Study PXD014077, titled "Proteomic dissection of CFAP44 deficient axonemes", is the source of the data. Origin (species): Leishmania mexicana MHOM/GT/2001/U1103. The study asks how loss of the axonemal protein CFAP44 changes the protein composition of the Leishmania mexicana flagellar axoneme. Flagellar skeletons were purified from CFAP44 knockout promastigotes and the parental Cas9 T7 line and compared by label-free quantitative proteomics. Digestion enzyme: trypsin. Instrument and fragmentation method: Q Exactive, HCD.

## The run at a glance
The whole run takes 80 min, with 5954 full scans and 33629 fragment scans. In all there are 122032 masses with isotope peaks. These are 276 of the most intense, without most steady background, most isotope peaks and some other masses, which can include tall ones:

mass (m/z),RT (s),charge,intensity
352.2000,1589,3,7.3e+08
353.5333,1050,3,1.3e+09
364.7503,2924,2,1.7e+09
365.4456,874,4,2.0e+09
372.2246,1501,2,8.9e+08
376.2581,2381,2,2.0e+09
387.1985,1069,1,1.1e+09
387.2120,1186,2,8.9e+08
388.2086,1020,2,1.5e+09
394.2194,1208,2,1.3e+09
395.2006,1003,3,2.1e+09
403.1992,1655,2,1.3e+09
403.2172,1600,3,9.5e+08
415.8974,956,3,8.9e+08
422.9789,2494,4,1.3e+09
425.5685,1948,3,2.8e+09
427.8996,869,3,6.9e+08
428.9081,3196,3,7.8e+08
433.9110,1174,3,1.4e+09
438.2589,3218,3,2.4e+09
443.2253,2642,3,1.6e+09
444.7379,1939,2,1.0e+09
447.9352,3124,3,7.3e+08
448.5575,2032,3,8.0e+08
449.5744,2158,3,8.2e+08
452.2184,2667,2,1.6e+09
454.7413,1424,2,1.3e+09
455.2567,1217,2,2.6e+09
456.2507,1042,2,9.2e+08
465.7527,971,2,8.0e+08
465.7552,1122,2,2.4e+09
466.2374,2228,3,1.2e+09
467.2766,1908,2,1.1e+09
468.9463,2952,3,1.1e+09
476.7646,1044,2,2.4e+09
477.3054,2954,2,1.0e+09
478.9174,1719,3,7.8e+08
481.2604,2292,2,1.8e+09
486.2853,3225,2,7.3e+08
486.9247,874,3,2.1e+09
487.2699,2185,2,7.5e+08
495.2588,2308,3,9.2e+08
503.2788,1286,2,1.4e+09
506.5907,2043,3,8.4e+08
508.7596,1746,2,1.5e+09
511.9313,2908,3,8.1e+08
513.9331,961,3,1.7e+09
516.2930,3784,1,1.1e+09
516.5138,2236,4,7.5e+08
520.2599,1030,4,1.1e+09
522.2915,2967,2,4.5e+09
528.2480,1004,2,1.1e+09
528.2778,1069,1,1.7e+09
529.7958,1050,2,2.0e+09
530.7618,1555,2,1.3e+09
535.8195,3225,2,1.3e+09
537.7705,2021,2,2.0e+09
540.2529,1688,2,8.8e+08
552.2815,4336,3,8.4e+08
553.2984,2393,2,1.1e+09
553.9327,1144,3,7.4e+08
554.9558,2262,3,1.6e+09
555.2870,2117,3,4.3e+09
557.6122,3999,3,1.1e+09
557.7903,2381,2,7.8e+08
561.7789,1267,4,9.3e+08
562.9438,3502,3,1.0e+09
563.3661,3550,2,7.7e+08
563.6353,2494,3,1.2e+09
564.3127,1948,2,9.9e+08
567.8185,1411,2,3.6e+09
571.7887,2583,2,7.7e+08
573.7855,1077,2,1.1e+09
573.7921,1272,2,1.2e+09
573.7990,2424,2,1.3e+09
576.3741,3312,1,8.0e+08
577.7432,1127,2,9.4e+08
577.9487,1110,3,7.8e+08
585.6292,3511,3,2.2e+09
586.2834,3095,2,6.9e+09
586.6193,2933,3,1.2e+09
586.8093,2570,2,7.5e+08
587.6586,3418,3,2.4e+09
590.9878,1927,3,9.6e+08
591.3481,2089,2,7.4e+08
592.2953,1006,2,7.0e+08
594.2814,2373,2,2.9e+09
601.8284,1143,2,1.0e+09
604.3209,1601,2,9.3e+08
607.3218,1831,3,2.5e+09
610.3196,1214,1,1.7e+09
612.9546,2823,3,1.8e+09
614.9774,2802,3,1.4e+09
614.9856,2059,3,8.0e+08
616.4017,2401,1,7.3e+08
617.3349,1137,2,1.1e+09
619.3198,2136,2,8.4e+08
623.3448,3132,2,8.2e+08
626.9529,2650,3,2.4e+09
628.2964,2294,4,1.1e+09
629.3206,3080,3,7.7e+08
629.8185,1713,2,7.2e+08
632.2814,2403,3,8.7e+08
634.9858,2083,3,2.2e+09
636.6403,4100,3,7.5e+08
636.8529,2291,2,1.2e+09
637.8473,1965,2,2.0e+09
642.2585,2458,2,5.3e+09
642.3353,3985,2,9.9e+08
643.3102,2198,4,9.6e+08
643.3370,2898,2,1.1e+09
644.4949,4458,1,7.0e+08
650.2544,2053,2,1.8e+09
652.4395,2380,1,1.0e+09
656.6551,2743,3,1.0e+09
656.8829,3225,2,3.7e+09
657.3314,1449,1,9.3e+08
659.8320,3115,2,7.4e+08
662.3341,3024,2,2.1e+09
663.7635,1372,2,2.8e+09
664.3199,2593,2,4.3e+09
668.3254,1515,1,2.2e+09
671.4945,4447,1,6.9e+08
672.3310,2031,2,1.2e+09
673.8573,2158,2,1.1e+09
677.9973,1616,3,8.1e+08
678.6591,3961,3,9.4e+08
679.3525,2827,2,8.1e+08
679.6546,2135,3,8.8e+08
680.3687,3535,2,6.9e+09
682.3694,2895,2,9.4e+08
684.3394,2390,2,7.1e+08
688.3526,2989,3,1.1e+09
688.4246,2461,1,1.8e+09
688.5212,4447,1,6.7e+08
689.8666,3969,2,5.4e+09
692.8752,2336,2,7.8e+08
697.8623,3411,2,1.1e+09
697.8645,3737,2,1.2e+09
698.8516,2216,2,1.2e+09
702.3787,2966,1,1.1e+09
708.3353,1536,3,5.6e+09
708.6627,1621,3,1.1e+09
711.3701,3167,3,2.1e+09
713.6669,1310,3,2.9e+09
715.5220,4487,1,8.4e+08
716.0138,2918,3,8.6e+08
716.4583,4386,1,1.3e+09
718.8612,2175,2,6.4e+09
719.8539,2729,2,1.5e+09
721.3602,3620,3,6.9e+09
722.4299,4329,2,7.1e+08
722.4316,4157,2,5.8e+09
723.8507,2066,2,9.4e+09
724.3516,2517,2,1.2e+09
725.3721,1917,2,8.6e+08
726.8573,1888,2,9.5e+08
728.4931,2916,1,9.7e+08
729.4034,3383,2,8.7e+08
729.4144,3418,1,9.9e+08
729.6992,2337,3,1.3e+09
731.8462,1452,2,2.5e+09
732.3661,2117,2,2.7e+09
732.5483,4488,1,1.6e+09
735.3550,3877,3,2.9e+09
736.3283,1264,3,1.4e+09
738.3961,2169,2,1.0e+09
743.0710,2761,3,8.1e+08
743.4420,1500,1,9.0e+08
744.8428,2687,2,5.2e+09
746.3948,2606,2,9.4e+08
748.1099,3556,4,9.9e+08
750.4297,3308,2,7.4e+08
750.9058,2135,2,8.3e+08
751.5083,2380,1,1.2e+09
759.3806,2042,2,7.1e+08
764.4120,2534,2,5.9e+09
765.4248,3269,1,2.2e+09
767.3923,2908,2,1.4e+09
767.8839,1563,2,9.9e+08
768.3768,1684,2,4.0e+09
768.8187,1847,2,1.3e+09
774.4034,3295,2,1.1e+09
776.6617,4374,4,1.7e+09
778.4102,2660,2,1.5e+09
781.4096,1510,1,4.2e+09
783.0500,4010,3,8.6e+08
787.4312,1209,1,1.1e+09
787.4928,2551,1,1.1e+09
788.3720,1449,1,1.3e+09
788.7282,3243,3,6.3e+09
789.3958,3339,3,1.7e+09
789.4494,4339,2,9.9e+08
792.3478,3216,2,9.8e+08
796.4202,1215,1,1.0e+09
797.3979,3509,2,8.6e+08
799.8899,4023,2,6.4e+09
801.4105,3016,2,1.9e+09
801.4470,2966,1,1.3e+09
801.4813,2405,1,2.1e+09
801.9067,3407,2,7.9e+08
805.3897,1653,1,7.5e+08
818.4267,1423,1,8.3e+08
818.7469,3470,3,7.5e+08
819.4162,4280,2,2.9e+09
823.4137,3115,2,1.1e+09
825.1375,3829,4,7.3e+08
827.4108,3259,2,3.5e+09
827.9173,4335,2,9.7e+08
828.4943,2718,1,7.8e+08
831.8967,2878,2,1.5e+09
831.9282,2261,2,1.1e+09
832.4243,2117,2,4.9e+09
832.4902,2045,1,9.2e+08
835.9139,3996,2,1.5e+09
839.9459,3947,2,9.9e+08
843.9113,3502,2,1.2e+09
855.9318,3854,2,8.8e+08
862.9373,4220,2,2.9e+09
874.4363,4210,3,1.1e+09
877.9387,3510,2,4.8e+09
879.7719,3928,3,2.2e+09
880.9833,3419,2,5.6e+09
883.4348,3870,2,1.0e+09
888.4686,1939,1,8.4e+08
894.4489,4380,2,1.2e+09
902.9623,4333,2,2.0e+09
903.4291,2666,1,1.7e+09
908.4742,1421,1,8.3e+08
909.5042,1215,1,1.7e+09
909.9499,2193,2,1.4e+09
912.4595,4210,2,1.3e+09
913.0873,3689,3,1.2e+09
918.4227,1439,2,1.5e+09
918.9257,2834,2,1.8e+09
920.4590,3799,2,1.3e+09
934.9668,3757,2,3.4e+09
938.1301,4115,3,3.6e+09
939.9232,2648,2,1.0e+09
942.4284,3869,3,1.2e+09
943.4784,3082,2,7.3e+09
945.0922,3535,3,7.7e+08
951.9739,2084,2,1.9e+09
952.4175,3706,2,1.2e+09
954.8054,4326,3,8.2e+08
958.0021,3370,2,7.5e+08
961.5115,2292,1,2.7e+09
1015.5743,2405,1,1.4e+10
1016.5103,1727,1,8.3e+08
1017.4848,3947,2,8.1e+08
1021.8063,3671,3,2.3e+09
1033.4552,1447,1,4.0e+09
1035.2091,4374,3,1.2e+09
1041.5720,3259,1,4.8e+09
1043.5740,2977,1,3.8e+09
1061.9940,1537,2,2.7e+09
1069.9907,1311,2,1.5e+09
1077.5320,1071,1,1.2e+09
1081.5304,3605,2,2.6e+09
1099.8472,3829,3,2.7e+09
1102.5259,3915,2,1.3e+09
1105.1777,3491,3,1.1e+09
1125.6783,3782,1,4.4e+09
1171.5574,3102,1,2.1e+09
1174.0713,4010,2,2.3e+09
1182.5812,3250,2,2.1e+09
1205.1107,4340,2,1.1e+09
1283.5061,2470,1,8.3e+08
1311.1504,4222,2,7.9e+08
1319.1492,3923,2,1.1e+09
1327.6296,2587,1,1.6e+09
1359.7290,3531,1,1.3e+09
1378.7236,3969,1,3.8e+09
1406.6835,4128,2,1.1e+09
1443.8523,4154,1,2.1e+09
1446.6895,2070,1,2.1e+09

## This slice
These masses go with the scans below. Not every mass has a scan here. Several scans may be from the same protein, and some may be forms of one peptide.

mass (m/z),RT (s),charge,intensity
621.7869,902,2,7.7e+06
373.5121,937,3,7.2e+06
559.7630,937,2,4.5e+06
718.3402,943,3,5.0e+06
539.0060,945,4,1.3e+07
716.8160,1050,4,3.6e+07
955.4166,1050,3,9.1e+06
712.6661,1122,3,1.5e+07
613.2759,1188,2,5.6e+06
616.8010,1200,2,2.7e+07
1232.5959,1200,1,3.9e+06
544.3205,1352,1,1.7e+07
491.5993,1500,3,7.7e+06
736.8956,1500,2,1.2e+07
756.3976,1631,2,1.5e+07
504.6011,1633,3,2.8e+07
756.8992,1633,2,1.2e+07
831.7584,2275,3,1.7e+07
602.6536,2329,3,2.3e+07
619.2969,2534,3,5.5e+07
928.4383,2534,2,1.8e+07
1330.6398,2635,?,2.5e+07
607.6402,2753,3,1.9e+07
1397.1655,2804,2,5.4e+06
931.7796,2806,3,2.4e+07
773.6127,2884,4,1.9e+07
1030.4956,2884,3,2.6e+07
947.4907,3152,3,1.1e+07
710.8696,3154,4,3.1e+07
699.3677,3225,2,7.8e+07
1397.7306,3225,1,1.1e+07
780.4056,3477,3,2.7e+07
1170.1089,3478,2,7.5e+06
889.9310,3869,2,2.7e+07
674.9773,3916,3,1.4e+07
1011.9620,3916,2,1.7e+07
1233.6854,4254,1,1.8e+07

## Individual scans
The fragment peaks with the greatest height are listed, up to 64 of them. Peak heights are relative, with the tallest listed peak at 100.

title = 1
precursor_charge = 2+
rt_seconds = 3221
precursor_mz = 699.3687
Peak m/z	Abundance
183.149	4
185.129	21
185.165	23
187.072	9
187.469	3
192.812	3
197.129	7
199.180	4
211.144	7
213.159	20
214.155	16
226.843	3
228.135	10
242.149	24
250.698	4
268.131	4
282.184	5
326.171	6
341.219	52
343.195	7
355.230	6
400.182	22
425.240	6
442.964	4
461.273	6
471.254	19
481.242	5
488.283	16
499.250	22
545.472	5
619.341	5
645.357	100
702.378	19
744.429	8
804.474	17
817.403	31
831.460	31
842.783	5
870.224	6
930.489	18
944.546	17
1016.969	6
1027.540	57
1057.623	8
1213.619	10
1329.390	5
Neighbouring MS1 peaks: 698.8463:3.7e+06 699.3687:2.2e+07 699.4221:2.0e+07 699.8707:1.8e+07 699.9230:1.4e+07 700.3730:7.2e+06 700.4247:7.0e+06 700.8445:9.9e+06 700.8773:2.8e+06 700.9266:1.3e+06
Peak assignments: 488.283: y4, 702.378: y6, 817.403: y7, 930.489: y8, 1027.540: y9, 185.129: b2, 242.149: b3, 471.254: y4-NH3, 214.155: a3, 326.171: internal PLD, 425.240: internal PLDV
Suggested sequence: ALGEPLDVDEALR
Probability: 99%
Source protein: Uncharacterized protein (LMXM_26_2250, E9AYK5)
Apparently also in the isolation window: IVQLLSVPSTNVK, 2+, precursor 699.42. Ions: 213.159: b2, 341.219: b3, 461.273: y4, 645.357: y6, 744.429: y7, 831.460: y8, 944.546: y9, 1057.623: y10

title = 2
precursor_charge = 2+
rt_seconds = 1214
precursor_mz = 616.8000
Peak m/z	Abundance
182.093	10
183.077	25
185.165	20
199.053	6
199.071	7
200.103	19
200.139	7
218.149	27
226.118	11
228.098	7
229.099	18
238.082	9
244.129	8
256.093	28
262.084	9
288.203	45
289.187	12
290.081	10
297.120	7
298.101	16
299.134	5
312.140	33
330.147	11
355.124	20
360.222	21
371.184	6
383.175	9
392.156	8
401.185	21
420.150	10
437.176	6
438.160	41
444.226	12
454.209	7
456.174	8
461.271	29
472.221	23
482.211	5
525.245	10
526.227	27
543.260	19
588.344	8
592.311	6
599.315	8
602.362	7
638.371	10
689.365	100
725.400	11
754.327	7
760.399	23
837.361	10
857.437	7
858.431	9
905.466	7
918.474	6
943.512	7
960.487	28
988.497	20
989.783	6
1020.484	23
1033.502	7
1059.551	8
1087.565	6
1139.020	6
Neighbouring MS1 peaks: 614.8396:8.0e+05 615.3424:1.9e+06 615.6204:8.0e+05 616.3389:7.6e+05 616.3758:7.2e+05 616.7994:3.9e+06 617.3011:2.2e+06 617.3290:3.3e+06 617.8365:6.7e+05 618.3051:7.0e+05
Peak assignments: 218.149: y2, 289.187: y3, 360.222: y4, 461.271: y5, 592.311: y6, 689.365: y7, 760.399: y8, 918.474: y10, 1033.502: y11, 200.103: b2, 200.139: y2-H2O, 182.093: b2-H2O, 183.077: b2-NH3, 297.120: b3-H2O, 298.101: b3-NH3, 355.124: b4-NH3, 456.174: b5-NH3, 526.227: b6-H2O, 754.327: b8-H2O, 226.118: internal TAA-H2O, 244.129: internal TAA, 312.140: internal PMT-H2O, 330.147: internal PMT, 401.185: internal TAPM, 472.221: internal PMTAA, 543.260: internal PMTAAA
Suggested sequence: QADGTAPMTAAAK
Probability: 99%
Source protein: Uncharacterized protein (LMXM_26_2250, E9AYK5)

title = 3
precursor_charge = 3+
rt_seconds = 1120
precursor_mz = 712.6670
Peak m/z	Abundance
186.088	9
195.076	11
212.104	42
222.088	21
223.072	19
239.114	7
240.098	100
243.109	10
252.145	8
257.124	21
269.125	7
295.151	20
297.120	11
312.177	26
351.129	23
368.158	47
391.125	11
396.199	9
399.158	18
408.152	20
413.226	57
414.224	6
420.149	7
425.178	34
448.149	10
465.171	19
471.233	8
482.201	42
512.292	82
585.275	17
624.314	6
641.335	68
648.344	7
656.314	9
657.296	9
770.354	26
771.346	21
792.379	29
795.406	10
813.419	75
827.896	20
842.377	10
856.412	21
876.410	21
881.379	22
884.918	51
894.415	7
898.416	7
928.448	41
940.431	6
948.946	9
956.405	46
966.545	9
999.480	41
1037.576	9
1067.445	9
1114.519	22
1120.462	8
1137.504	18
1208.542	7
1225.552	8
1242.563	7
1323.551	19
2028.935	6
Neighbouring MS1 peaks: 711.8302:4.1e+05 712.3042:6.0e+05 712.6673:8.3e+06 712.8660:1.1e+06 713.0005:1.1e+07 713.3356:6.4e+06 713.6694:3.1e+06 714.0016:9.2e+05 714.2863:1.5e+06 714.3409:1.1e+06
Peak assignments: 312.177: y2, 413.226: y3, 512.292: y4, 641.335: y5, 813.419: y7, 928.448: y8, 999.480: y9, 1114.519: y10, 1242.563: y11, 792.379: y14++, 827.896: y15++, 856.412: y16++, 884.918: y17++, 948.946: y18++, 240.098: b2, 368.158: b3, 425.178: b4, 482.201: b5, 894.415: b9, 1137.504: b11, 1208.542: b12, 1323.551: b13, 295.151: y2-NH3, 396.199: y3-NH3, 624.314: y5-NH3, 795.406: y7-H2O, 1225.552: y11-NH3, 940.431: y18-NH3++, 222.088: b2-H2O, 223.072: b2-NH3, 351.129: b3-NH3, 408.152: b4-NH3, 465.171: b5-NH3, 876.410: b9-H2O, 1120.462: b11-NH3, 212.104: a2, 186.088: internal QG, 239.114: internal TH, 243.109: internal QGG, 257.124: internal QQ, 471.233: internal ARQD
Suggested sequence: [-17.0265]-QQQGGANARQDADTAEVTHR
Probability: 99%
Source protein: Uncharacterized protein (LMXM_26_2250, E9AYK5)

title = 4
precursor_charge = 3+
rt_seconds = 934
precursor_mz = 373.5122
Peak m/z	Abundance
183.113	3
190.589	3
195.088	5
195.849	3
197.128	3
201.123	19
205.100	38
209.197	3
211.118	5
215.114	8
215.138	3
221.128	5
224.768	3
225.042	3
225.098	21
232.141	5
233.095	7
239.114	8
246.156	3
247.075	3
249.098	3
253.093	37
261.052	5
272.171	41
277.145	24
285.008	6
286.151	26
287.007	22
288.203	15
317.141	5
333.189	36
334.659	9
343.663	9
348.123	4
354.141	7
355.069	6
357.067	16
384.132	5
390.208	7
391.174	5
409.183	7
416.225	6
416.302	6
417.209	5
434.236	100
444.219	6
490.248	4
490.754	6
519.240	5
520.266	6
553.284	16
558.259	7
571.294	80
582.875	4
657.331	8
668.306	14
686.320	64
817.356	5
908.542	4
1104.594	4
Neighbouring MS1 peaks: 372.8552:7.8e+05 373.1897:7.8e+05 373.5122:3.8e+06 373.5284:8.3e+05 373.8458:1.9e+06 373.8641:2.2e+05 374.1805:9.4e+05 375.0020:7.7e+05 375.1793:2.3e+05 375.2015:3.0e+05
Peak assignments: 232.141: y2, 333.189: y3, 434.236: y4, 571.294: y5, 286.151: y5++, 686.320: y6, 343.663: y6++, 817.356: y7, 409.183: y7++, 201.123: b2, 215.114: y2-NH3, 416.225: y4-H2O, 417.209: y4-NH3, 553.284: y5-H2O, 277.145: y5-H2O++, 668.306: y6-H2O, 334.659: y6-H2O++, 183.113: b2-H2O, 205.100: internal TM-CO, 211.118: internal HT-CO, 225.098: internal DH-CO, 233.095: internal TM, 239.114: internal HT, 247.075: internal MD, 253.093: internal DH, 348.123: internal TMD, 354.141: internal DHT, 384.132: internal MDH
Suggested sequence: TVTMDHTTGR
Probability: 99%
Source protein: Uncharacterized protein (LMXM_26_2250, E9AYK5)

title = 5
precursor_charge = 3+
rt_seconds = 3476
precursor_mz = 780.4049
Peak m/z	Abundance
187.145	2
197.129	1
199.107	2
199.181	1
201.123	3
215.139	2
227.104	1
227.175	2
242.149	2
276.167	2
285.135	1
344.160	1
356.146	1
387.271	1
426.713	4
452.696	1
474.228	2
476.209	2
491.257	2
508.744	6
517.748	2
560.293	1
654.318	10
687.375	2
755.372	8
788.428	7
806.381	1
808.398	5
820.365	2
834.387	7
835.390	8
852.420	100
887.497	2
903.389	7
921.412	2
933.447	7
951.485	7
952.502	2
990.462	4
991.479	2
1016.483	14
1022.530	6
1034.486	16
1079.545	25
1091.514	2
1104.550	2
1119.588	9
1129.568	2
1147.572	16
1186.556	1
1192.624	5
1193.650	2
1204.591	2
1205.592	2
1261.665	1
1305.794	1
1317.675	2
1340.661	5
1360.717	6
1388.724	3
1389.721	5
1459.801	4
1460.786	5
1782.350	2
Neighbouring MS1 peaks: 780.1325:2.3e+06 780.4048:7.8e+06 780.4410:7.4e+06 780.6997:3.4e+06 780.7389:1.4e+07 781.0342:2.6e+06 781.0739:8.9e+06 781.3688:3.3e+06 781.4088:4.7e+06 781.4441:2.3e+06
Peak assignments: 276.167: y2, 491.257: y4, 654.318: y5, 755.372: y6, 852.420: y7, 426.713: y7++, 951.485: y8, 1022.530: y9, 1079.545: y10, 1192.624: y11, 834.387: b8, 933.447: b9, 1034.486: b10, 517.748: b10++, 1147.572: b11, 1317.675: b13, 1388.724: b14, 474.228: y4-NH3, 835.390: y7-NH3, 1389.721: y13-NH3, 1104.550: y21-H2O++, 1016.483: b10-H2O, 508.744: b10-H2O++, 1129.568: b11-H2O, 806.381: a8, 1360.717: a14, 187.145: internal TL-CO, 197.129: internal VP, 199.107: internal PT, 199.181: internal LI-CO, 201.123: internal VT, 215.139: internal TL, 227.175: internal LI, 242.149: internal IGA
Suggested sequence: IGGDDRGYVTLIGAVPTYNTTR
Probability: 99%
Source protein: Uncharacterized protein (LMXM_26_2250, E9AYK5)

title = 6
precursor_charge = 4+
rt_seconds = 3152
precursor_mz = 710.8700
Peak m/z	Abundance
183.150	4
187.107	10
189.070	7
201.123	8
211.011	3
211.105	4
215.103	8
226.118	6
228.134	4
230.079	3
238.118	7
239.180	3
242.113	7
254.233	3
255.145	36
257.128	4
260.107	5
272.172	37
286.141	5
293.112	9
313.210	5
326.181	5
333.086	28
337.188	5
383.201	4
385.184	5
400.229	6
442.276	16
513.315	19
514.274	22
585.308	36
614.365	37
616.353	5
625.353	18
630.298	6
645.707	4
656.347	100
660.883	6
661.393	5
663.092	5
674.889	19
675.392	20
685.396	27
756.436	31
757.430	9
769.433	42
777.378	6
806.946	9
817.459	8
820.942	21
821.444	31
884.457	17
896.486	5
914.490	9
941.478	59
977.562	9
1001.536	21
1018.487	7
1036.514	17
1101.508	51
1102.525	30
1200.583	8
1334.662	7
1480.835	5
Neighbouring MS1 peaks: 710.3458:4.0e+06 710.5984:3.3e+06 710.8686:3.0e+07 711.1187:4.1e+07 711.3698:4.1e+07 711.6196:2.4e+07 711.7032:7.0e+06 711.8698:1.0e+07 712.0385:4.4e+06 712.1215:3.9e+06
Peak assignments: 272.172: y2, 400.229: y3, 514.274: y4, 585.308: y5, 656.347: y6, 769.433: y7, 884.457: y8, 941.478: y9, 1101.508: y10, 1200.583: y11, 313.210: b2, 625.353: b12++, 674.889: b13++, 820.942: b15++, 1036.514: b19++, 255.145: y2-NH3, 383.201: y3-NH3, 977.562: b9-NH3, 616.353: b12-H2O++, 187.107: internal VS, 226.118: internal QP, 260.107: internal VC[+57.0215], 286.141: internal GDI, 293.112: internal YE, 333.086: internal C[+57.0215]GD, 385.184: internal AANQ, 675.392: b13++ iso1, 821.444: b15++ iso1
Suggested sequence: RREPLVSGVPASVYEVC[+57.0215]GDIAANQPR
Probability: 99%
Source protein: Uncharacterized protein (LMXM_26_2250, E9AYK5)
Apparently also in the isolation window: GMIDGRFPGSLSGTAATAVAPR, 3+, precursor 711.37. Ions: 189.070: b2, 442.276: y4, 513.315: y5, 614.365: y6, 685.396: y7, 756.436: y8, 1001.536: y11

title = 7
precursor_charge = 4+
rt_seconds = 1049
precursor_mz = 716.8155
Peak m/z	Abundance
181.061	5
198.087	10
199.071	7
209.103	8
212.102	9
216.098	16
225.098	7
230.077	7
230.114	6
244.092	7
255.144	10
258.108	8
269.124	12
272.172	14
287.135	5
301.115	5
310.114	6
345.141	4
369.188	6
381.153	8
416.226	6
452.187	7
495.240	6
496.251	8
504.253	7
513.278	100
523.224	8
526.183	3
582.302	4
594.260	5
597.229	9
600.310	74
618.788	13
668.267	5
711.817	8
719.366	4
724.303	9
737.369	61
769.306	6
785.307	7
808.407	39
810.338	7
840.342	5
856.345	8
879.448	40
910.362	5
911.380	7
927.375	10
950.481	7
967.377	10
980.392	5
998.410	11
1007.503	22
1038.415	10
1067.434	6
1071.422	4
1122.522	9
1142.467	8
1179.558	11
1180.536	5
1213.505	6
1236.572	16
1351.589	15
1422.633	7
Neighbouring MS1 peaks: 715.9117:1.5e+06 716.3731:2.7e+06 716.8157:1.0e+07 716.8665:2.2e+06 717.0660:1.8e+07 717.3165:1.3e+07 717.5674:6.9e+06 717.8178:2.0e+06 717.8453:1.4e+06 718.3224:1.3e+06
Peak assignments: 272.172: y2, 416.226: y4, 513.278: y5, 600.310: y6, 737.369: y7, 369.188: y7++, 808.407: y8, 879.448: y9, 950.481: y10, 1007.503: y11, 504.253: y11++, 1122.522: y12, 1179.558: y13, 1236.572: y14, 618.788: y14++, 1351.589: y15, 1422.633: y16, 711.817: y16++, 287.135: b3, 1071.422: b11, 1142.467: b12, 1213.505: b13, 255.144: y2-NH3, 496.251: y5-NH3, 582.302: y6-H2O, 719.366: y7-H2O, 269.124: b3-H2O, 198.087: internal SQ-H2O, 209.103: internal AH, 212.102: internal AAS-H2O, 216.098: internal SQ, 225.098: internal HS, 230.077: internal DGG, 230.114: internal AAS, 244.092: internal GDA, 258.108: internal DAA, 301.115: internal ADGG, 310.114: internal HGD, 345.141: internal SAAD, 381.153: internal AHGD
Suggested sequence: ASQSTSEAHGDAAASAADGGDGAAAHSPGSPR
Probability: 99%
Source protein: Uncharacterized protein (LMXM_26_2250, E9AYK5)

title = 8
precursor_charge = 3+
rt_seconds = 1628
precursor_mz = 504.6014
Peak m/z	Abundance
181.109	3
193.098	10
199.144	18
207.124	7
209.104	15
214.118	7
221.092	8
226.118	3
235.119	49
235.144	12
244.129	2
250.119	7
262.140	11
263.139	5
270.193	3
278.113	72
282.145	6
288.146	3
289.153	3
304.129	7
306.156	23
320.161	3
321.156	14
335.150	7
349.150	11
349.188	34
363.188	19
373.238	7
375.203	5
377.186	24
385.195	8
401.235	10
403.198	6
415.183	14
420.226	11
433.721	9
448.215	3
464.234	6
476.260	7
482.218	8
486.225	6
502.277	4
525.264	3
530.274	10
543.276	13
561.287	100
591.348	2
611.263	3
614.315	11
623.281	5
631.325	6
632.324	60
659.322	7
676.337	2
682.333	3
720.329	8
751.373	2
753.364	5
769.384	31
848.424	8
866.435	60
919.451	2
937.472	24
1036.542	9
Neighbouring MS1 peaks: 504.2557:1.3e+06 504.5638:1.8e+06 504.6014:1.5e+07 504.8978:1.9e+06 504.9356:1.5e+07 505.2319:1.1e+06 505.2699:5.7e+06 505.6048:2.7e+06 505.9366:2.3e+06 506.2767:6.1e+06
Peak assignments: 262.140: y2, 363.188: y3, 464.234: y4, 561.287: y5, 632.324: y6, 769.384: y7, 385.195: y7++, 866.435: y8, 433.721: y8++, 937.472: y9, 1036.542: y10, 199.144: b2, 244.129: y2-H2O, 543.276: y5-H2O, 614.315: y6-H2O, 751.373: y7-H2O, 848.424: y8-H2O, 181.109: internal HA-CO, 193.098: internal GY-CO, 207.124: internal PH-CO, 209.104: internal HA, 214.118: internal VGG, 221.092: internal GY, 235.119: internal PH, 235.144: internal YV-CO, 263.139: internal YV, 278.113: internal GGY, 306.156: internal APH, 320.161: internal GYV, 415.183: internal PTTD
Suggested sequence: VVGGYVAPHAPTTDK
Probability: 99%
Source protein: Uncharacterized protein (LMXM_26_2250, E9AYK5)

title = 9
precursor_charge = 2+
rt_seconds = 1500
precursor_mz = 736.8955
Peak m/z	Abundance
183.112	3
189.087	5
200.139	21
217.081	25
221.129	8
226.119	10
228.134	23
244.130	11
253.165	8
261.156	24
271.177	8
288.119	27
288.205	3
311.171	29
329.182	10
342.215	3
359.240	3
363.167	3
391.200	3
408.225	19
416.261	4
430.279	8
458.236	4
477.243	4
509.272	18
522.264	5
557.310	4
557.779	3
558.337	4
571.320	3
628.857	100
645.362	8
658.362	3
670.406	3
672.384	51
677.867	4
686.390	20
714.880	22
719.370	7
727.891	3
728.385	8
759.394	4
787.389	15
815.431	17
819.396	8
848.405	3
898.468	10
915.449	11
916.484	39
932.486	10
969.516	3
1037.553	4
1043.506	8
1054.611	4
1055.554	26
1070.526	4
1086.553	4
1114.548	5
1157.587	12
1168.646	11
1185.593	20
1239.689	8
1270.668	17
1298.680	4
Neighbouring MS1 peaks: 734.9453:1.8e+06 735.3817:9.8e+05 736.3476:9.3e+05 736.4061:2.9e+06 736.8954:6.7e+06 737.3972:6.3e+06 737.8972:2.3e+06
Peak assignments: 288.205: y2, 359.240: y3, 430.279: y4, 558.337: y5, 686.390: y6, 815.431: y7, 408.225: y7++, 916.484: y8, 628.857: y11++, 217.081: b2, 288.119: b3, 557.310: b5, 658.362: b6, 787.389: b7, 915.449: b8, 458.236: b8++, 1043.506: b9, 522.264: b9++, 1114.548: b10, 557.779: b10++, 1185.593: b11, 1298.680: b12, 271.177: y2-NH3, 342.215: y3-NH3, 898.468: y8-H2O, 1055.554: y9-NH3, 1168.646: y10-NH3, 1239.689: y11-NH3, 677.867: y12-NH3++, 189.087: a2, 1086.553: a10, 1157.587: a11, 1270.668: a12, 727.891: parent-H2O++, 728.385: parent-NH3++
Suggested sequence: TDALRTEQQAALR
Probability: 99%
Source protein: Uncharacterized protein (LMXM_26_2250, E9AYK5)

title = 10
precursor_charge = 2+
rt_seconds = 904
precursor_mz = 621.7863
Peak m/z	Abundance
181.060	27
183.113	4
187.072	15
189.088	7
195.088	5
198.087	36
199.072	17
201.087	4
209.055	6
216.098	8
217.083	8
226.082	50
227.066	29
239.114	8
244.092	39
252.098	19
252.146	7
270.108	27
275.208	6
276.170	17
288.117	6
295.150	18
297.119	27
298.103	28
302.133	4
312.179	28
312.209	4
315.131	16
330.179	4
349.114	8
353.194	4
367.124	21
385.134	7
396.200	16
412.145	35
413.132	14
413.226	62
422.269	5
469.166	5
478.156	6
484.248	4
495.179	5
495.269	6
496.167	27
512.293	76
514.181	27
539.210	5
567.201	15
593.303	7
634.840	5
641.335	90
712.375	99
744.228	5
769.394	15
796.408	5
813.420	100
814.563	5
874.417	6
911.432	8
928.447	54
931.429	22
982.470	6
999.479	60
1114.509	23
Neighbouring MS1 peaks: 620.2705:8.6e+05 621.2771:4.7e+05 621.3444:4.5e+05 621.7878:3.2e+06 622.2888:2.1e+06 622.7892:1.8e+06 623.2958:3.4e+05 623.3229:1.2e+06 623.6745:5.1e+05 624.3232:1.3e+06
Against scan 3, the neutral mass is about 893.42 Da lighter. The peaks in common include scan 3's y2, y3, y4, y5, y7, y8, y9 and y10.
Peak assignments: 312.179: y2, 413.226: y3, 512.293: y4, 641.335: y5, 712.375: y6, 813.420: y7, 928.447: y8, 999.479: y9, 1114.509: y10, 244.092: b2, 315.131: b3, 295.150: y2-NH3, 396.200: y3-NH3, 495.269: y4-NH3, 226.082: b2-H2O, 227.066: b2-NH3, 297.119: b3-H2O, 298.103: b3-NH3, 412.145: b4-H2O, 413.132: b4-NH3, 514.181: b5-NH3, 216.098: a2, 187.072: internal DA, 189.088: internal DT-CO, 199.072: internal DT-H2O, 201.087: internal AE, 217.083: internal DT, 239.114: internal TH, 270.108: internal ADT-H2O, 288.117: internal ADT, 302.133: internal TAE
Suggested sequence: QDADTAEVTHR
Probability: 90%
Source protein: Uncharacterized protein (LMXM_26_2250, E9AYK5)

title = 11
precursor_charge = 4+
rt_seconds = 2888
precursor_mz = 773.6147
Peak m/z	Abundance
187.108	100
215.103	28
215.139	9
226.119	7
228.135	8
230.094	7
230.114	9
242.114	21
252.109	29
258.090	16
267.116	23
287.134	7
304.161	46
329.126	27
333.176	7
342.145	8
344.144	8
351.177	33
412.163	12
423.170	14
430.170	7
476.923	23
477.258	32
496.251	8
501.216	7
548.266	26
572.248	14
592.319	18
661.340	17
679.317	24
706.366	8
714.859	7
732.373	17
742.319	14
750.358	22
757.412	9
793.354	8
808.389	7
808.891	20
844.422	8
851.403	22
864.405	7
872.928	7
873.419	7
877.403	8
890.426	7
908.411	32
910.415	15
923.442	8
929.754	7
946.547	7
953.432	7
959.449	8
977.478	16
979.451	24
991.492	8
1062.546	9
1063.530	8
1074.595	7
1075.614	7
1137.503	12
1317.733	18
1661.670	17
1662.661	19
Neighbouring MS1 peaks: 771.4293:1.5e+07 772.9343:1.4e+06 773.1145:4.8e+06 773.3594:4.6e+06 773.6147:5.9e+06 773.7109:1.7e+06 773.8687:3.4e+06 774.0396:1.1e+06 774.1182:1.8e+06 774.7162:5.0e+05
Peak assignments: 333.176: y3, 548.266: y6, 908.411: y10, 979.451: y11, 252.109: b2, 351.177: b3, 592.319: b6, 661.340: b7-H2O, 732.373: b8-H2O, 991.492: b11-H2O, 496.251: b11-H2O++, 230.114: internal ASA, 287.134: internal GASA, 329.126: internal APC[+57.0215], 501.216: internal PC[+57.0215]ATA, 572.248: internal PC[+57.0215]ATAA
Suggested sequence: NHVLGASATGTAPC[+57.0215]ATAASTLSAAGTAMGGTADK at M+2
Probability: 90%
Source protein: Uncharacterized protein (LMXM_26_2250, E9AYK5)

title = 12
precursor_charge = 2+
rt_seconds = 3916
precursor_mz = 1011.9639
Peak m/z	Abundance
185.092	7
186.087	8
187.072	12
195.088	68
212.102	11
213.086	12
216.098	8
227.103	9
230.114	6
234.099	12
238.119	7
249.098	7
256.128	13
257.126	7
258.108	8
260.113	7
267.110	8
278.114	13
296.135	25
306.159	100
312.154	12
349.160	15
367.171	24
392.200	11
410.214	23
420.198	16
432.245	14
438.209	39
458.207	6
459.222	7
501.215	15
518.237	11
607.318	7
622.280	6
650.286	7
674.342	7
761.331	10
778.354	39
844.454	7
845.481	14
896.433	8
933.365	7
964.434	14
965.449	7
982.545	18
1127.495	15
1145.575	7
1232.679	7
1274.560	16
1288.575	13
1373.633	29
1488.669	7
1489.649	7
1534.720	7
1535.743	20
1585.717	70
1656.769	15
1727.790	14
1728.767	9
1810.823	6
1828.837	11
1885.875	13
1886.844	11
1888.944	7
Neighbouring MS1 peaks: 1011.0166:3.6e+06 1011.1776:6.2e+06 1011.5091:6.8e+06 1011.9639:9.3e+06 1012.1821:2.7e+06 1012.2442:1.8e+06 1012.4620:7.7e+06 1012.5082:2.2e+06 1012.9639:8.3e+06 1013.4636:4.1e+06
Peak assignments: 306.159: y2, 518.237: y4, 778.354: y6, 964.434: y7, 1127.495: y8, 1274.560: y9, 1373.633: y10, 1488.669: y11, 1585.717: y12, 1656.769: y13, 1727.790: y14, 1828.837: y15, 1885.875: y16, 195.088: b2, 296.135: b3, 367.171: b4, 438.209: b5, 650.286: b7, 896.433: b9, 501.215: y4-NH3, 761.331: y6-NH3, 1810.823: y15-H2O, 349.160: b4-H2O, 420.198: b5-H2O, 410.214: a5, 185.092: internal PD-CO, 212.102: internal GTA-H2O, 213.086: internal PD, 230.114: internal GTA, 312.154: internal PDV, 459.222: internal PDVF
Suggested sequence: HGTAAPDVFYWPYPDMR
Probability: 99%
Source protein: Uncharacterized protein (LMXM_26_2250, E9AYK5)

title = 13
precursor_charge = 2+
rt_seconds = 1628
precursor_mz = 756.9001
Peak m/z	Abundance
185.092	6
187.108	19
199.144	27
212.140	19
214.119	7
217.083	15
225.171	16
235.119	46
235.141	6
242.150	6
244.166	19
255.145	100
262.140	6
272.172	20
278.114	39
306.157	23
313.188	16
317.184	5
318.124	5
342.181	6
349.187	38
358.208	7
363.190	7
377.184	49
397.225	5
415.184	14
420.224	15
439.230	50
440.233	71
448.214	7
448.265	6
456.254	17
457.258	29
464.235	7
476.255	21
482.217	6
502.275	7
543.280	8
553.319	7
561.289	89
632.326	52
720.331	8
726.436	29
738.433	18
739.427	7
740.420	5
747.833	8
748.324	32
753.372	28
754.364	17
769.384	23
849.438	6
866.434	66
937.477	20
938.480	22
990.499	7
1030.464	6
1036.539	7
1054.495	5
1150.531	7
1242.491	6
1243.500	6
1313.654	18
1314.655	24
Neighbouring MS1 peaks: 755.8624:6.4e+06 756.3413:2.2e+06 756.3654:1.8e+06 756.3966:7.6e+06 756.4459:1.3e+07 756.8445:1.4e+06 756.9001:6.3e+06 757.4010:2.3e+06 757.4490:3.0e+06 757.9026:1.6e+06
Peak assignments: 262.140: y2, 363.190: y3, 464.235: y4, 561.289: y5, 632.326: y6, 769.384: y7, 866.434: y8, 937.477: y9, 1036.539: y10, 1313.654: y13, 199.144: b2, 313.188: b4, 476.255: b5, 543.280: y5-H2O, 214.119: internal VGG, 278.114: internal GGY, 306.157: internal APH, 377.184: internal VGGY, 415.184: internal PTTD, 938.480: y9 iso1, 1314.655: y13 iso1
Suggested sequence: VVGGYVAPHAPTTDK at M+1
Probability: 99%
Source protein: Uncharacterized protein (LMXM_26_2250, E9AYK5)

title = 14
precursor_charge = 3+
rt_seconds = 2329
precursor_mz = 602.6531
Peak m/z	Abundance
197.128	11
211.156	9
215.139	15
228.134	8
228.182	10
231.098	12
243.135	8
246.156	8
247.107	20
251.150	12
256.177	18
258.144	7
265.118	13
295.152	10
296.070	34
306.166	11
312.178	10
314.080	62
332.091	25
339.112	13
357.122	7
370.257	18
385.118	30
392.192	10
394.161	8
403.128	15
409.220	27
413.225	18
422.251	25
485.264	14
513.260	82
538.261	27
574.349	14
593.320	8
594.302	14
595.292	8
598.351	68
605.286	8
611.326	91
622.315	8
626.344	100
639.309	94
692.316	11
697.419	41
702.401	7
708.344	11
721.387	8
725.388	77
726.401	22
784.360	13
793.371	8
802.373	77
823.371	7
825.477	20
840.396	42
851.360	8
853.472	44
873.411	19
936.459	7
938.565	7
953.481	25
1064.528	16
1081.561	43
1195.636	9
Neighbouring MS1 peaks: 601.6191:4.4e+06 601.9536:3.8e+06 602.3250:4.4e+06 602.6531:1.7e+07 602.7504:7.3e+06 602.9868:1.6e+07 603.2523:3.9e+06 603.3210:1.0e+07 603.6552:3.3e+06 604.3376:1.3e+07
Peak assignments: 312.178: y2, 413.225: y3, 611.326: y5, 306.166: y5++, 840.396: y7, 953.481: y8, 256.177: b2, 513.260: b4, 626.344: b5, 853.472: b7, 295.152: y2-NH3, 593.320: y5-H2O, 594.302: y5-NH3, 708.344: y6-NH3, 823.371: y7-NH3, 936.459: y8-NH3, 228.182: a2, 485.264: a4, 598.351: a5, 825.477: a7
Suggested sequence: RVPC[+57.0215]LVQLDNPTTHR
Probability: 99%
Source protein: Uncharacterized protein (LMXM_26_2250, E9AYK5)

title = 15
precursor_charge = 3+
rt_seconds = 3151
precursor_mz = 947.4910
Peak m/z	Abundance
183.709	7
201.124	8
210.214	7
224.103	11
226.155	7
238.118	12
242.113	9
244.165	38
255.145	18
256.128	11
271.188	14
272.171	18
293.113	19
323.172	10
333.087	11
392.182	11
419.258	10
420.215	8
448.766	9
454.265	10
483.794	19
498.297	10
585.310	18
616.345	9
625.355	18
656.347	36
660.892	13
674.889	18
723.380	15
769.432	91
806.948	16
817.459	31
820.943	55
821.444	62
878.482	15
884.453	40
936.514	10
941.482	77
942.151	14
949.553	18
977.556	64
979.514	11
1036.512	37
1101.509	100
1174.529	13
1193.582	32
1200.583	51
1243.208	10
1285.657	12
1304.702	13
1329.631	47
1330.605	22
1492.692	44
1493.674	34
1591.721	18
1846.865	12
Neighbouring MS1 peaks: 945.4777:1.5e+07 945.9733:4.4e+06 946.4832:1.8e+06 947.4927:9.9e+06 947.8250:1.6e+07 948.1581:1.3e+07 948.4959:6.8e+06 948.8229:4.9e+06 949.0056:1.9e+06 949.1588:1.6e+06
The same neutral mass as scan 6, at another charge and at about the same time. Recurring here: that scan's y2, y5, y6, y7, y8, y9, y10 and y11.
Peak assignments: 272.171: y2, 585.310: y5, 656.347: y6, 769.432: y7, 884.453: y8, 941.482: y9, 1101.509: y10, 1200.583: y11, 1329.631: y12, 1492.692: y13, 1846.865: y17, 625.355: b12++, 674.889: b13++, 820.943: b15++, 1036.512: b19++, 255.145: y2-NH3, 878.482: b8-NH3, 977.556: b9-NH3, 616.345: b12-H2O++, 238.118: internal PAS-H2O, 256.128: internal PAS, 293.113: internal YE, 333.087: internal C[+57.0215]GD, 392.182: internal VYE, 454.265: internal PLVSG, 821.444: b15++ iso1
Suggested sequence: RREPLVSGVPASVYEVC[+57.0215]GDIAANQPR
Probability: 90%
Source protein: Uncharacterized protein (LMXM_26_2250, E9AYK5)

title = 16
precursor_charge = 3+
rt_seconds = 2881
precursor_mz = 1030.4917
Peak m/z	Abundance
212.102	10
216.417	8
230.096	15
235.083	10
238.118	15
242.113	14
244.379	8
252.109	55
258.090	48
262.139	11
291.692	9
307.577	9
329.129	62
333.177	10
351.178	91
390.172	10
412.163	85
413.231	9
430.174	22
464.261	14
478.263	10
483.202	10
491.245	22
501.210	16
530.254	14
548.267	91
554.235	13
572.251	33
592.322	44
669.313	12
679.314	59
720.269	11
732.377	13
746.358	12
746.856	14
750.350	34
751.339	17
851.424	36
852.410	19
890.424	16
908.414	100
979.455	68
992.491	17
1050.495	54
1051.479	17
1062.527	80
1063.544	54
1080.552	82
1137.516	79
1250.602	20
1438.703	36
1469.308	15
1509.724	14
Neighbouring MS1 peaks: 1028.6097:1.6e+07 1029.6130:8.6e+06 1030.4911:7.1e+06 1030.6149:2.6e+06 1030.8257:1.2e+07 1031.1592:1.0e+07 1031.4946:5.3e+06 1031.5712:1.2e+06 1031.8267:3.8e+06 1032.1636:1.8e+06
Peak assignments: 262.139: y2, 333.177: y3, 491.245: y5, 548.267: y6, 679.314: y7, 750.350: y8, 908.414: y10, 979.455: y11, 1050.495: y12, 1137.516: y13, 1250.602: y14, 1438.703: y16, 252.109: b2, 351.178: b3, 464.261: b4, 592.322: b6, 851.424: b9, 1080.552: b12, 669.313: b14++, 1509.724: b16, 530.254: y6-H2O, 235.083: b2-NH3, 732.377: b8-H2O, 992.491: b11-NH3, 1062.527: b12-H2O, 746.358: b16-H2O++, 746.856: b16-NH3++, 230.096: internal PC[+57.0215]-CO, 258.090: internal PC[+57.0215], 329.129: internal APC[+57.0215], 430.174: internal TAPC[+57.0215], 501.210: internal PC[+57.0215]ATA, 572.251: internal PC[+57.0215]ATAA
Suggested sequence: NHVLGASATGTAPC[+57.0215]ATAASTLSAAGTAMGGTADK
Probability: 99%
Source protein: Uncharacterized protein (LMXM_26_2250, E9AYK5)

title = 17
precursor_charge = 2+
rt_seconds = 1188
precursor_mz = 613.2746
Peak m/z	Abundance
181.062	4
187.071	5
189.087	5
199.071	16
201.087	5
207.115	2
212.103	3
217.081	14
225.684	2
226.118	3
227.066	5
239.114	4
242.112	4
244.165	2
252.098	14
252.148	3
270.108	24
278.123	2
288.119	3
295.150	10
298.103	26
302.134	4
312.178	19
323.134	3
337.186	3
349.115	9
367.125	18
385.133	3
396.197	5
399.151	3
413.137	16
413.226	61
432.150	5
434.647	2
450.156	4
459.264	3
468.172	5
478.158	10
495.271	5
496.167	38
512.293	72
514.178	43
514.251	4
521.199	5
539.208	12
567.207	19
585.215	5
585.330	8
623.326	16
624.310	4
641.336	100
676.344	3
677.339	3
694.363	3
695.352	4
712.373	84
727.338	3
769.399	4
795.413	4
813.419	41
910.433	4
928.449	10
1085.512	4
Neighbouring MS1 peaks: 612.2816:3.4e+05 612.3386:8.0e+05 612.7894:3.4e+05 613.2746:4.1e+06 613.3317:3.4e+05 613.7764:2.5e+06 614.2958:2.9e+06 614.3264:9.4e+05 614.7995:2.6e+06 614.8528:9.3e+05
Relative to scan 10, this peptide measures about 17.02 Da lighter. Shared peaks include that scan's y2, y3, y4, y5, y6, y7 and y8. Shifted by that mass: scan 10's b2 to 227.066, b3 to 298.103.
Peak assignments: 312.178: y2, 413.226: y3, 512.293: y4, 641.336: y5, 712.373: y6, 813.419: y7, 928.449: y8, 227.066: b2, 298.103: b3, 514.178: b5, 585.215: b6, 295.150: y2-NH3, 396.197: y3-NH3, 495.271: y4-NH3, 623.326: y5-H2O, 624.310: y5-NH3, 694.363: y6-H2O, 695.352: y6-NH3, 795.413: y7-H2O, 910.433: y8-H2O, 496.167: b5-H2O, 567.207: b6-H2O, 199.071: a2, 270.108: a3, 187.071: internal DA, 189.087: internal DT-CO, 201.087: internal AE, 217.081: internal DT, 239.114: internal TH, 288.119: internal ADT, 302.134: internal TAE
Suggested sequence: [-17.0265]-QDADTAEVTHR
Probability: 99%
Source protein: Uncharacterized protein (LMXM_26_2250, E9AYK5)

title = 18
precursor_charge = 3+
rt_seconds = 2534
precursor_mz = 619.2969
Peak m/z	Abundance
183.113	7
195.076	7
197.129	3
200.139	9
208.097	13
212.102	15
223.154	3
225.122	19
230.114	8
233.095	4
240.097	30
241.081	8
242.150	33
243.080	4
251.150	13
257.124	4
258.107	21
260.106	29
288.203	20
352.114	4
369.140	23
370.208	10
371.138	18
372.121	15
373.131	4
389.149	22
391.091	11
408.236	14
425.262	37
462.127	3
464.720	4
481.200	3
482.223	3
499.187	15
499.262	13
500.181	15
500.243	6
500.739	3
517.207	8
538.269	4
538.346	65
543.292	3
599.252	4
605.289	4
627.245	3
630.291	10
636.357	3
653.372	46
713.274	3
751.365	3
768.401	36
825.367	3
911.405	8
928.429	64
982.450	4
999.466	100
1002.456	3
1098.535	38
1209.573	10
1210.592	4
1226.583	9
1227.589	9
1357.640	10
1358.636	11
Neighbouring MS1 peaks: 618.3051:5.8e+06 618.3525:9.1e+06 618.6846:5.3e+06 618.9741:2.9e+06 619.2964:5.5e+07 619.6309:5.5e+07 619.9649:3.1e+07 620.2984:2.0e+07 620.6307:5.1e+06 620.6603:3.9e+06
Peak assignments: 288.203: y2, 425.262: y3, 538.346: y4, 653.372: y5, 768.401: y6, 928.429: y7, 464.720: y7++, 999.466: y8, 1098.535: y9, 1226.583: y10, 1357.640: y11, 242.150: b2, 370.208: b3, 630.291: b5, 408.236: y3-NH3, 911.405: y7-NH3, 1209.573: y10-NH3, 605.289: y10-NH3++, 225.122: b2-NH3, 482.223: b4-NH3, 223.154: internal IH-CO, 230.114: internal QE-CO, 240.097: internal QE-H2O, 251.150: internal IH, 257.124: internal QQ, 258.107: internal QE, 260.106: internal MQ, 371.138: internal QEM-H2O, 389.149: internal QEM, 391.091: internal C[+57.0215]DD, 462.127: internal AC[+57.0215]DD, 517.207: internal QQEM, 1227.589: y10 iso1, 1358.636: y11 iso1
Suggested sequence: LQQEMQVAC[+57.0215]DDIHLR
Probability: 99%
Source protein: Uncharacterized protein (LMXM_26_2250, E9AYK5)

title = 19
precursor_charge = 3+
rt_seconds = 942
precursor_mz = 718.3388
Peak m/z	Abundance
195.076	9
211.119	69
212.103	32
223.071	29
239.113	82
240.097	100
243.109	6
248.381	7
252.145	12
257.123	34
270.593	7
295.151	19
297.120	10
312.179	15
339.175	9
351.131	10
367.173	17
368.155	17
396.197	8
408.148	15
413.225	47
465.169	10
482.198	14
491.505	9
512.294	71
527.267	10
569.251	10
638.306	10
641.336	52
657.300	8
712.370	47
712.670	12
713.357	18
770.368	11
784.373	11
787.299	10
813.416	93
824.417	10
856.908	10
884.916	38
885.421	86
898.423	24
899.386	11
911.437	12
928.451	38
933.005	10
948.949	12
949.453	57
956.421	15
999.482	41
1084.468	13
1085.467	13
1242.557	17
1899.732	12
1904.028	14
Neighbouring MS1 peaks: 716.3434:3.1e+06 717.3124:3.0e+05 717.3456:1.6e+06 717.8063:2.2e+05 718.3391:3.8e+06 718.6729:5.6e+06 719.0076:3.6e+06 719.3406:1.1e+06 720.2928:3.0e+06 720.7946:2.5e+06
Relative to scan 3, the neutral mass is about 17.02 Da heavier. The peaks in common include scan 3's y4, y5, y7, y8, y9, y11, y17++ and y18++. Moved by the same mass: that scan's b9 to 911.437.
Peak assignments: 312.179: y2, 413.225: y3, 512.294: y4, 641.336: y5, 712.370: y6, 813.416: y7, 928.451: y8, 999.482: y9, 1242.557: y11, 884.916: y17++, 948.949: y18++, 257.123: b2, 911.437: b9, 295.151: y2-NH3, 396.197: y3-NH3, 239.113: b2-H2O, 240.097: b2-NH3, 367.173: b3-H2O, 368.155: b3-NH3, 482.198: b5-NH3, 569.251: b11-NH3++, 712.670: parent-NH3+++, 243.109: internal QGG
Suggested sequence: QQQGGANARQDADTAEVTHR
Probability: 99%
Source protein: Uncharacterized protein (LMXM_26_2250, E9AYK5)

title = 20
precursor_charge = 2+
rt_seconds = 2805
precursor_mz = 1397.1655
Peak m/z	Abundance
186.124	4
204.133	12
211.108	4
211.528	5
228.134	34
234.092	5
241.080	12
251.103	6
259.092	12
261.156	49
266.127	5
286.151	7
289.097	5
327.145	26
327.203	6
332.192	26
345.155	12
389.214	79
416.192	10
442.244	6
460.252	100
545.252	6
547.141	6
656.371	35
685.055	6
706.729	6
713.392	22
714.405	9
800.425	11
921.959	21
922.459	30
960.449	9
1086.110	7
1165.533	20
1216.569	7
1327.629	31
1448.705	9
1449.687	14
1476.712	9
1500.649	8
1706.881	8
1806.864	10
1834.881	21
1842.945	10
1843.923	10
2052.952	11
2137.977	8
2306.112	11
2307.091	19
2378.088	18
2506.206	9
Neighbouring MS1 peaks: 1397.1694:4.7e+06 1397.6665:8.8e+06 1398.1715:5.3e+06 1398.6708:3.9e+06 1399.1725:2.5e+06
Peak assignments: 204.133: y2, 261.156: y3, 332.192: y4, 389.214: y5, 460.252: y6, 656.371: y8, 713.392: y9, 800.425: y10, 960.449: y11, 1216.569: y14, 345.155: b3, 416.192: b4, 1165.533: b10, 1476.712: b13, 2137.977: b20, 186.124: y2-H2O, 327.145: b3-H2O, 545.252: b5-H2O, 1448.705: a13, 228.134: internal VAG, 289.097: internal C[+57.0215]Q
Suggested sequence: GTWAFTC[+57.0215]QGRPTITGAQC[+57.0215]SGPVAGAGGK
Probability: 99%
Source protein: Uncharacterized protein (LMXM_26_2250, E9AYK5)

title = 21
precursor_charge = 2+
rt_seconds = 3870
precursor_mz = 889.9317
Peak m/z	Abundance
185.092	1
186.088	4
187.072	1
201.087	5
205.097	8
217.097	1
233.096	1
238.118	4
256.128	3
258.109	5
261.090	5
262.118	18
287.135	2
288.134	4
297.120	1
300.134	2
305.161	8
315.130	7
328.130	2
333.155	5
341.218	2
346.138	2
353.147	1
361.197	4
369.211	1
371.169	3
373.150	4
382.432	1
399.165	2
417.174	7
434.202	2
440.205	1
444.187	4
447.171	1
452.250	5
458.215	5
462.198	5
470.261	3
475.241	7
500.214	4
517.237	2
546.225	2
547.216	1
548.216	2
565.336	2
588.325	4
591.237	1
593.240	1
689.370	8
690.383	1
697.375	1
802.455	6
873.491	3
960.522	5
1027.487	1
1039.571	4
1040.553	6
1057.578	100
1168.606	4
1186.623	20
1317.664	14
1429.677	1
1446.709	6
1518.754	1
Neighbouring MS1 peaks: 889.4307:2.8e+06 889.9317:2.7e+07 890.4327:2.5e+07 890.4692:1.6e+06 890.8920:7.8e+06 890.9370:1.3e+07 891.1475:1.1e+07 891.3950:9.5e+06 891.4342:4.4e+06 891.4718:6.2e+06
Peak assignments: 361.197: y2, 475.241: y3, 588.325: y4, 689.370: y5, 802.455: y6, 873.491: y7, 960.522: y8, 1057.578: y9, 1186.623: y10, 1317.664: y11, 1446.709: y12, 205.097: b2, 262.118: b3, 333.155: b4, 462.198: b5, 593.240: b6, 458.215: y3-NH3, 1039.571: y9-H2O, 1040.553: y9-NH3, 1168.606: y10-H2O, 1429.677: y12-NH3, 444.187: b5-H2O, 305.161: a4, 434.202: a5, 185.092: internal PS, 186.088: internal GGA, 201.087: internal AE, 233.096: internal EM-CO, 238.118: internal PSA-H2O, 256.128: internal PSA, 258.109: internal GAE, 261.090: internal EM, 315.130: internal GGAE, 369.211: internal PSAL, 470.261: internal PSALT
Suggested sequence: FGGAEMEPSALTINWR
Probability: 99%
Source protein: Uncharacterized protein (LMXM_26_2250, E9AYK5)

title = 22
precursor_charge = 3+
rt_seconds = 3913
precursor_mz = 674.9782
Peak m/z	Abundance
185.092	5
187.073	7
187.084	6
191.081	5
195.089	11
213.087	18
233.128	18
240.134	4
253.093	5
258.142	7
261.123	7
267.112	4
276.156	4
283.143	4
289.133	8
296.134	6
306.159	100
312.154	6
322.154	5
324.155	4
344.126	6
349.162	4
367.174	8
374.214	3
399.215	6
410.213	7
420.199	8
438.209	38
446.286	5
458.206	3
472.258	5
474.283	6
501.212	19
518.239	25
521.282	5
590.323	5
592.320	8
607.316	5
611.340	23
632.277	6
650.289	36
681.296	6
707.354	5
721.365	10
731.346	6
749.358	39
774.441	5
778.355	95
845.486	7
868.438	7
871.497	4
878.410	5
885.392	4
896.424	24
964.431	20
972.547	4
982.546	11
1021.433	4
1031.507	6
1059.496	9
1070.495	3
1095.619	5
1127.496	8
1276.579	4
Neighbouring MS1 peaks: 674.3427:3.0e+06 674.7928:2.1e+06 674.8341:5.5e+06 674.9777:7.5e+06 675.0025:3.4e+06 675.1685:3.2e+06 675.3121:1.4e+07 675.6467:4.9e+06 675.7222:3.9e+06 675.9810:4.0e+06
The same neutral mass as scan 12, at another charge and at about the same time. Shared peaks include that scan's b5, b7, b9, y2, y4, y6, y7 and y8.
Peak assignments: 306.159: y2, 518.239: y4, 681.296: y5, 778.355: y6, 964.431: y7, 1127.496: y8, 195.089: b2, 296.134: b3, 367.174: b4, 438.209: b5, 650.289: b7, 749.358: b8, 896.424: b9, 1059.496: b10, 289.133: y2-NH3, 501.212: y4-NH3, 349.162: b4-H2O, 420.199: b5-H2O, 632.277: b7-H2O, 731.346: b8-H2O, 878.410: b9-H2O, 410.213: a5, 721.365: a8, 185.092: internal PD-CO, 213.087: internal PD, 233.128: internal PY-CO, 240.134: internal AAP, 261.123: internal PY, 312.154: internal PDV, 344.126: internal PDM
Suggested sequence: HGTAAPDVFYWPYPDMR
Probability: 99%
Source protein: Uncharacterized protein (LMXM_26_2250, E9AYK5)

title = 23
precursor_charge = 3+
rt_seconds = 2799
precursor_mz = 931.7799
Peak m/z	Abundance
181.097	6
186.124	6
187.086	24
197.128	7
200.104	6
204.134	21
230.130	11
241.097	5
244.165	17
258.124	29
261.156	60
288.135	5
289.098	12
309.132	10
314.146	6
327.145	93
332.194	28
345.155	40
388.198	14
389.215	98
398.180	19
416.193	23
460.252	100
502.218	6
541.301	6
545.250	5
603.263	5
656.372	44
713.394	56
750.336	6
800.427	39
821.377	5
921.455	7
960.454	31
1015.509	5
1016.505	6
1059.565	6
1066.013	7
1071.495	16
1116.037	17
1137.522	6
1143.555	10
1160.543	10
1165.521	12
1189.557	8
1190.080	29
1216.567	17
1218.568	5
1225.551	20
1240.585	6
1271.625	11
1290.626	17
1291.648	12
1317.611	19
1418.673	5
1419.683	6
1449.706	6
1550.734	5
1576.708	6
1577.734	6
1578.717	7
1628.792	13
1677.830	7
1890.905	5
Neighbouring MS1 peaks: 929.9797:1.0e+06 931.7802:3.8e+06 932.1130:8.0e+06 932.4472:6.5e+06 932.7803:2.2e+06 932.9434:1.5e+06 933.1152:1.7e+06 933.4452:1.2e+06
The same neutral mass as scan 20, at another charge and at about the same time. Recurring here: scan 20's y4, y5, y6, y8, y9, y10, y11 and y14.
Peak assignments: 204.134: y2, 261.156: y3, 332.194: y4, 389.215: y5, 460.252: y6, 656.372: y8, 713.394: y9, 800.427: y10, 960.454: y11, 1216.567: y14, 1317.611: y15, 1628.792: y18, 921.455: y20++, 1116.037: y23++, 1189.557: y24++, 345.155: b3, 416.193: b4, 1165.521: b10, 1577.734: b14, 186.124: y2-H2O, 1071.495: y12-NH3, 327.145: b3-H2O, 398.180: b4-H2O, 545.250: b5-H2O, 388.198: a4, 1137.522: a10, 197.128: internal PV, 200.104: internal AQ, 230.130: internal WA-CO, 258.124: internal WA, 288.135: internal TW, 289.098: internal C[+57.0215]Q, 502.218: internal C[+57.0215]QGR, 541.301: internal PTITGA
Suggested sequence: GTWAFTC[+57.0215]QGRPTITGAQC[+57.0215]SGPVAGAGGK
Probability: 99%
Source protein: Uncharacterized protein (LMXM_26_2250, E9AYK5)

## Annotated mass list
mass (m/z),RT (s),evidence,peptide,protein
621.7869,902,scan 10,QDADTAEVTHR,Uncharacterized protein (E9AYK5)
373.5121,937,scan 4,TVTMDHTTGR,Uncharacterized protein (E9AYK5)
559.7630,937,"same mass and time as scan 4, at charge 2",TVTMDHTTGR,Uncharacterized protein (E9AYK5)
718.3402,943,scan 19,QQQGGANARQDADTAEVTHR,Uncharacterized protein (E9AYK5)
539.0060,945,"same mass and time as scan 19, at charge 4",QQQGGANARQDADTAEVTHR,Uncharacterized protein (E9AYK5)
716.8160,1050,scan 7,ASQSTSEAHGDAAASAADGGDGAAAHSPGSPR,Uncharacterized protein (E9AYK5)
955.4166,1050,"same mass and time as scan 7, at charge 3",ASQSTSEAHGDAAASAADGGDGAAAHSPGSPR,Uncharacterized protein (E9AYK5)
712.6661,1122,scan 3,[-17.0265]-QQQGGANARQDADTAEVTHR,Uncharacterized protein (E9AYK5)
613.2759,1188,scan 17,[-17.0265]-QDADTAEVTHR,Uncharacterized protein (E9AYK5)
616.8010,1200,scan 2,QADGTAPMTAAAK,Uncharacterized protein (E9AYK5)
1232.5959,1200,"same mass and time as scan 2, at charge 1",QADGTAPMTAAAK,Uncharacterized protein (E9AYK5)
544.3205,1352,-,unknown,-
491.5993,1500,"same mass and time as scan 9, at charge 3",TDALRTEQQAALR,Uncharacterized protein (E9AYK5)
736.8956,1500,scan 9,TDALRTEQQAALR,Uncharacterized protein (E9AYK5)
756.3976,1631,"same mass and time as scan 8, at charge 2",VVGGYVAPHAPTTDK,Uncharacterized protein (E9AYK5)
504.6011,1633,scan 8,VVGGYVAPHAPTTDK,Uncharacterized protein (E9AYK5)
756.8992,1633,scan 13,VVGGYVAPHAPTTDK at M+1,Uncharacterized protein (E9AYK5)
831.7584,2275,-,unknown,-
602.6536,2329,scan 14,RVPC[+57.0215]LVQLDNPTTHR,Uncharacterized protein (E9AYK5)
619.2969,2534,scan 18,LQQEMQVAC[+57.0215]DDIHLR,Uncharacterized protein (E9AYK5)
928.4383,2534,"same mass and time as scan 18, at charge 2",LQQEMQVAC[+57.0215]DDIHLR,Uncharacterized protein (E9AYK5)
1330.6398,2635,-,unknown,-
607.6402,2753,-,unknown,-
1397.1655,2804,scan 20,GTWAFTC[+57.0215]QGRPTITGAQC[+57.0215]SGPVAGAGGK,Uncharacterized protein (E9AYK5)
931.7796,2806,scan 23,GTWAFTC[+57.0215]QGRPTITGAQC[+57.0215]SGPVAGAGGK,Uncharacterized protein (E9AYK5)
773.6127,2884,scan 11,NHVLGASATGTAPC[+57.0215]ATAASTLSAAGTAMGGTADK at M+2,Uncharacterized protein (E9AYK5)
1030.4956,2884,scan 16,NHVLGASATGTAPC[+57.0215]ATAASTLSAAGTAMGGTADK,Uncharacterized protein (E9AYK5)
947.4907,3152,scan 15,RREPLVSGVPASVYEVC[+57.0215]GDIAANQPR,Uncharacterized protein (E9AYK5)
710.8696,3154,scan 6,RREPLVSGVPASVYEVC[+57.0215]GDIAANQPR,Uncharacterized protein (E9AYK5)
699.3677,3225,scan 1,ALGEPLDVDEALR,Uncharacterized protein (E9AYK5)
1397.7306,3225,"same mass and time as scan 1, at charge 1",ALGEPLDVDEALR,Uncharacterized protein (E9AYK5)
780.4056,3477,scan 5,IGGDDRGYVTLIGAVPTYNTTR,Uncharacterized protein (E9AYK5)
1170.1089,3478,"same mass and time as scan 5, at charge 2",IGGDDRGYVTLIGAVPTYNTTR,Uncharacterized protein (E9AYK5)
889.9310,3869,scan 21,FGGAEMEPSALTINWR,Uncharacterized protein (E9AYK5)
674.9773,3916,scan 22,HGTAAPDVFYWPYPDMR,Uncharacterized protein (E9AYK5)
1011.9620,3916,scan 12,HGTAAPDVFYWPYPDMR,Uncharacterized protein (E9AYK5)
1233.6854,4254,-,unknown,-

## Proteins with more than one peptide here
- Scans 1, 2, 3, 4, 5, 6, 7, 8, 9, 10, 11, 12, 13, 14, 15, 16, 17, 18, 19, 20, 21, 22 and 23: 16 peptides of Uncharacterized protein (LMXM_26_2250, E9AYK5). These scans cover residues 55-70, 78-92, 102-135, 166-187, 204-216, 265-337, 369-403, 467-483, 488-538 and 550-562 of its 823 residues.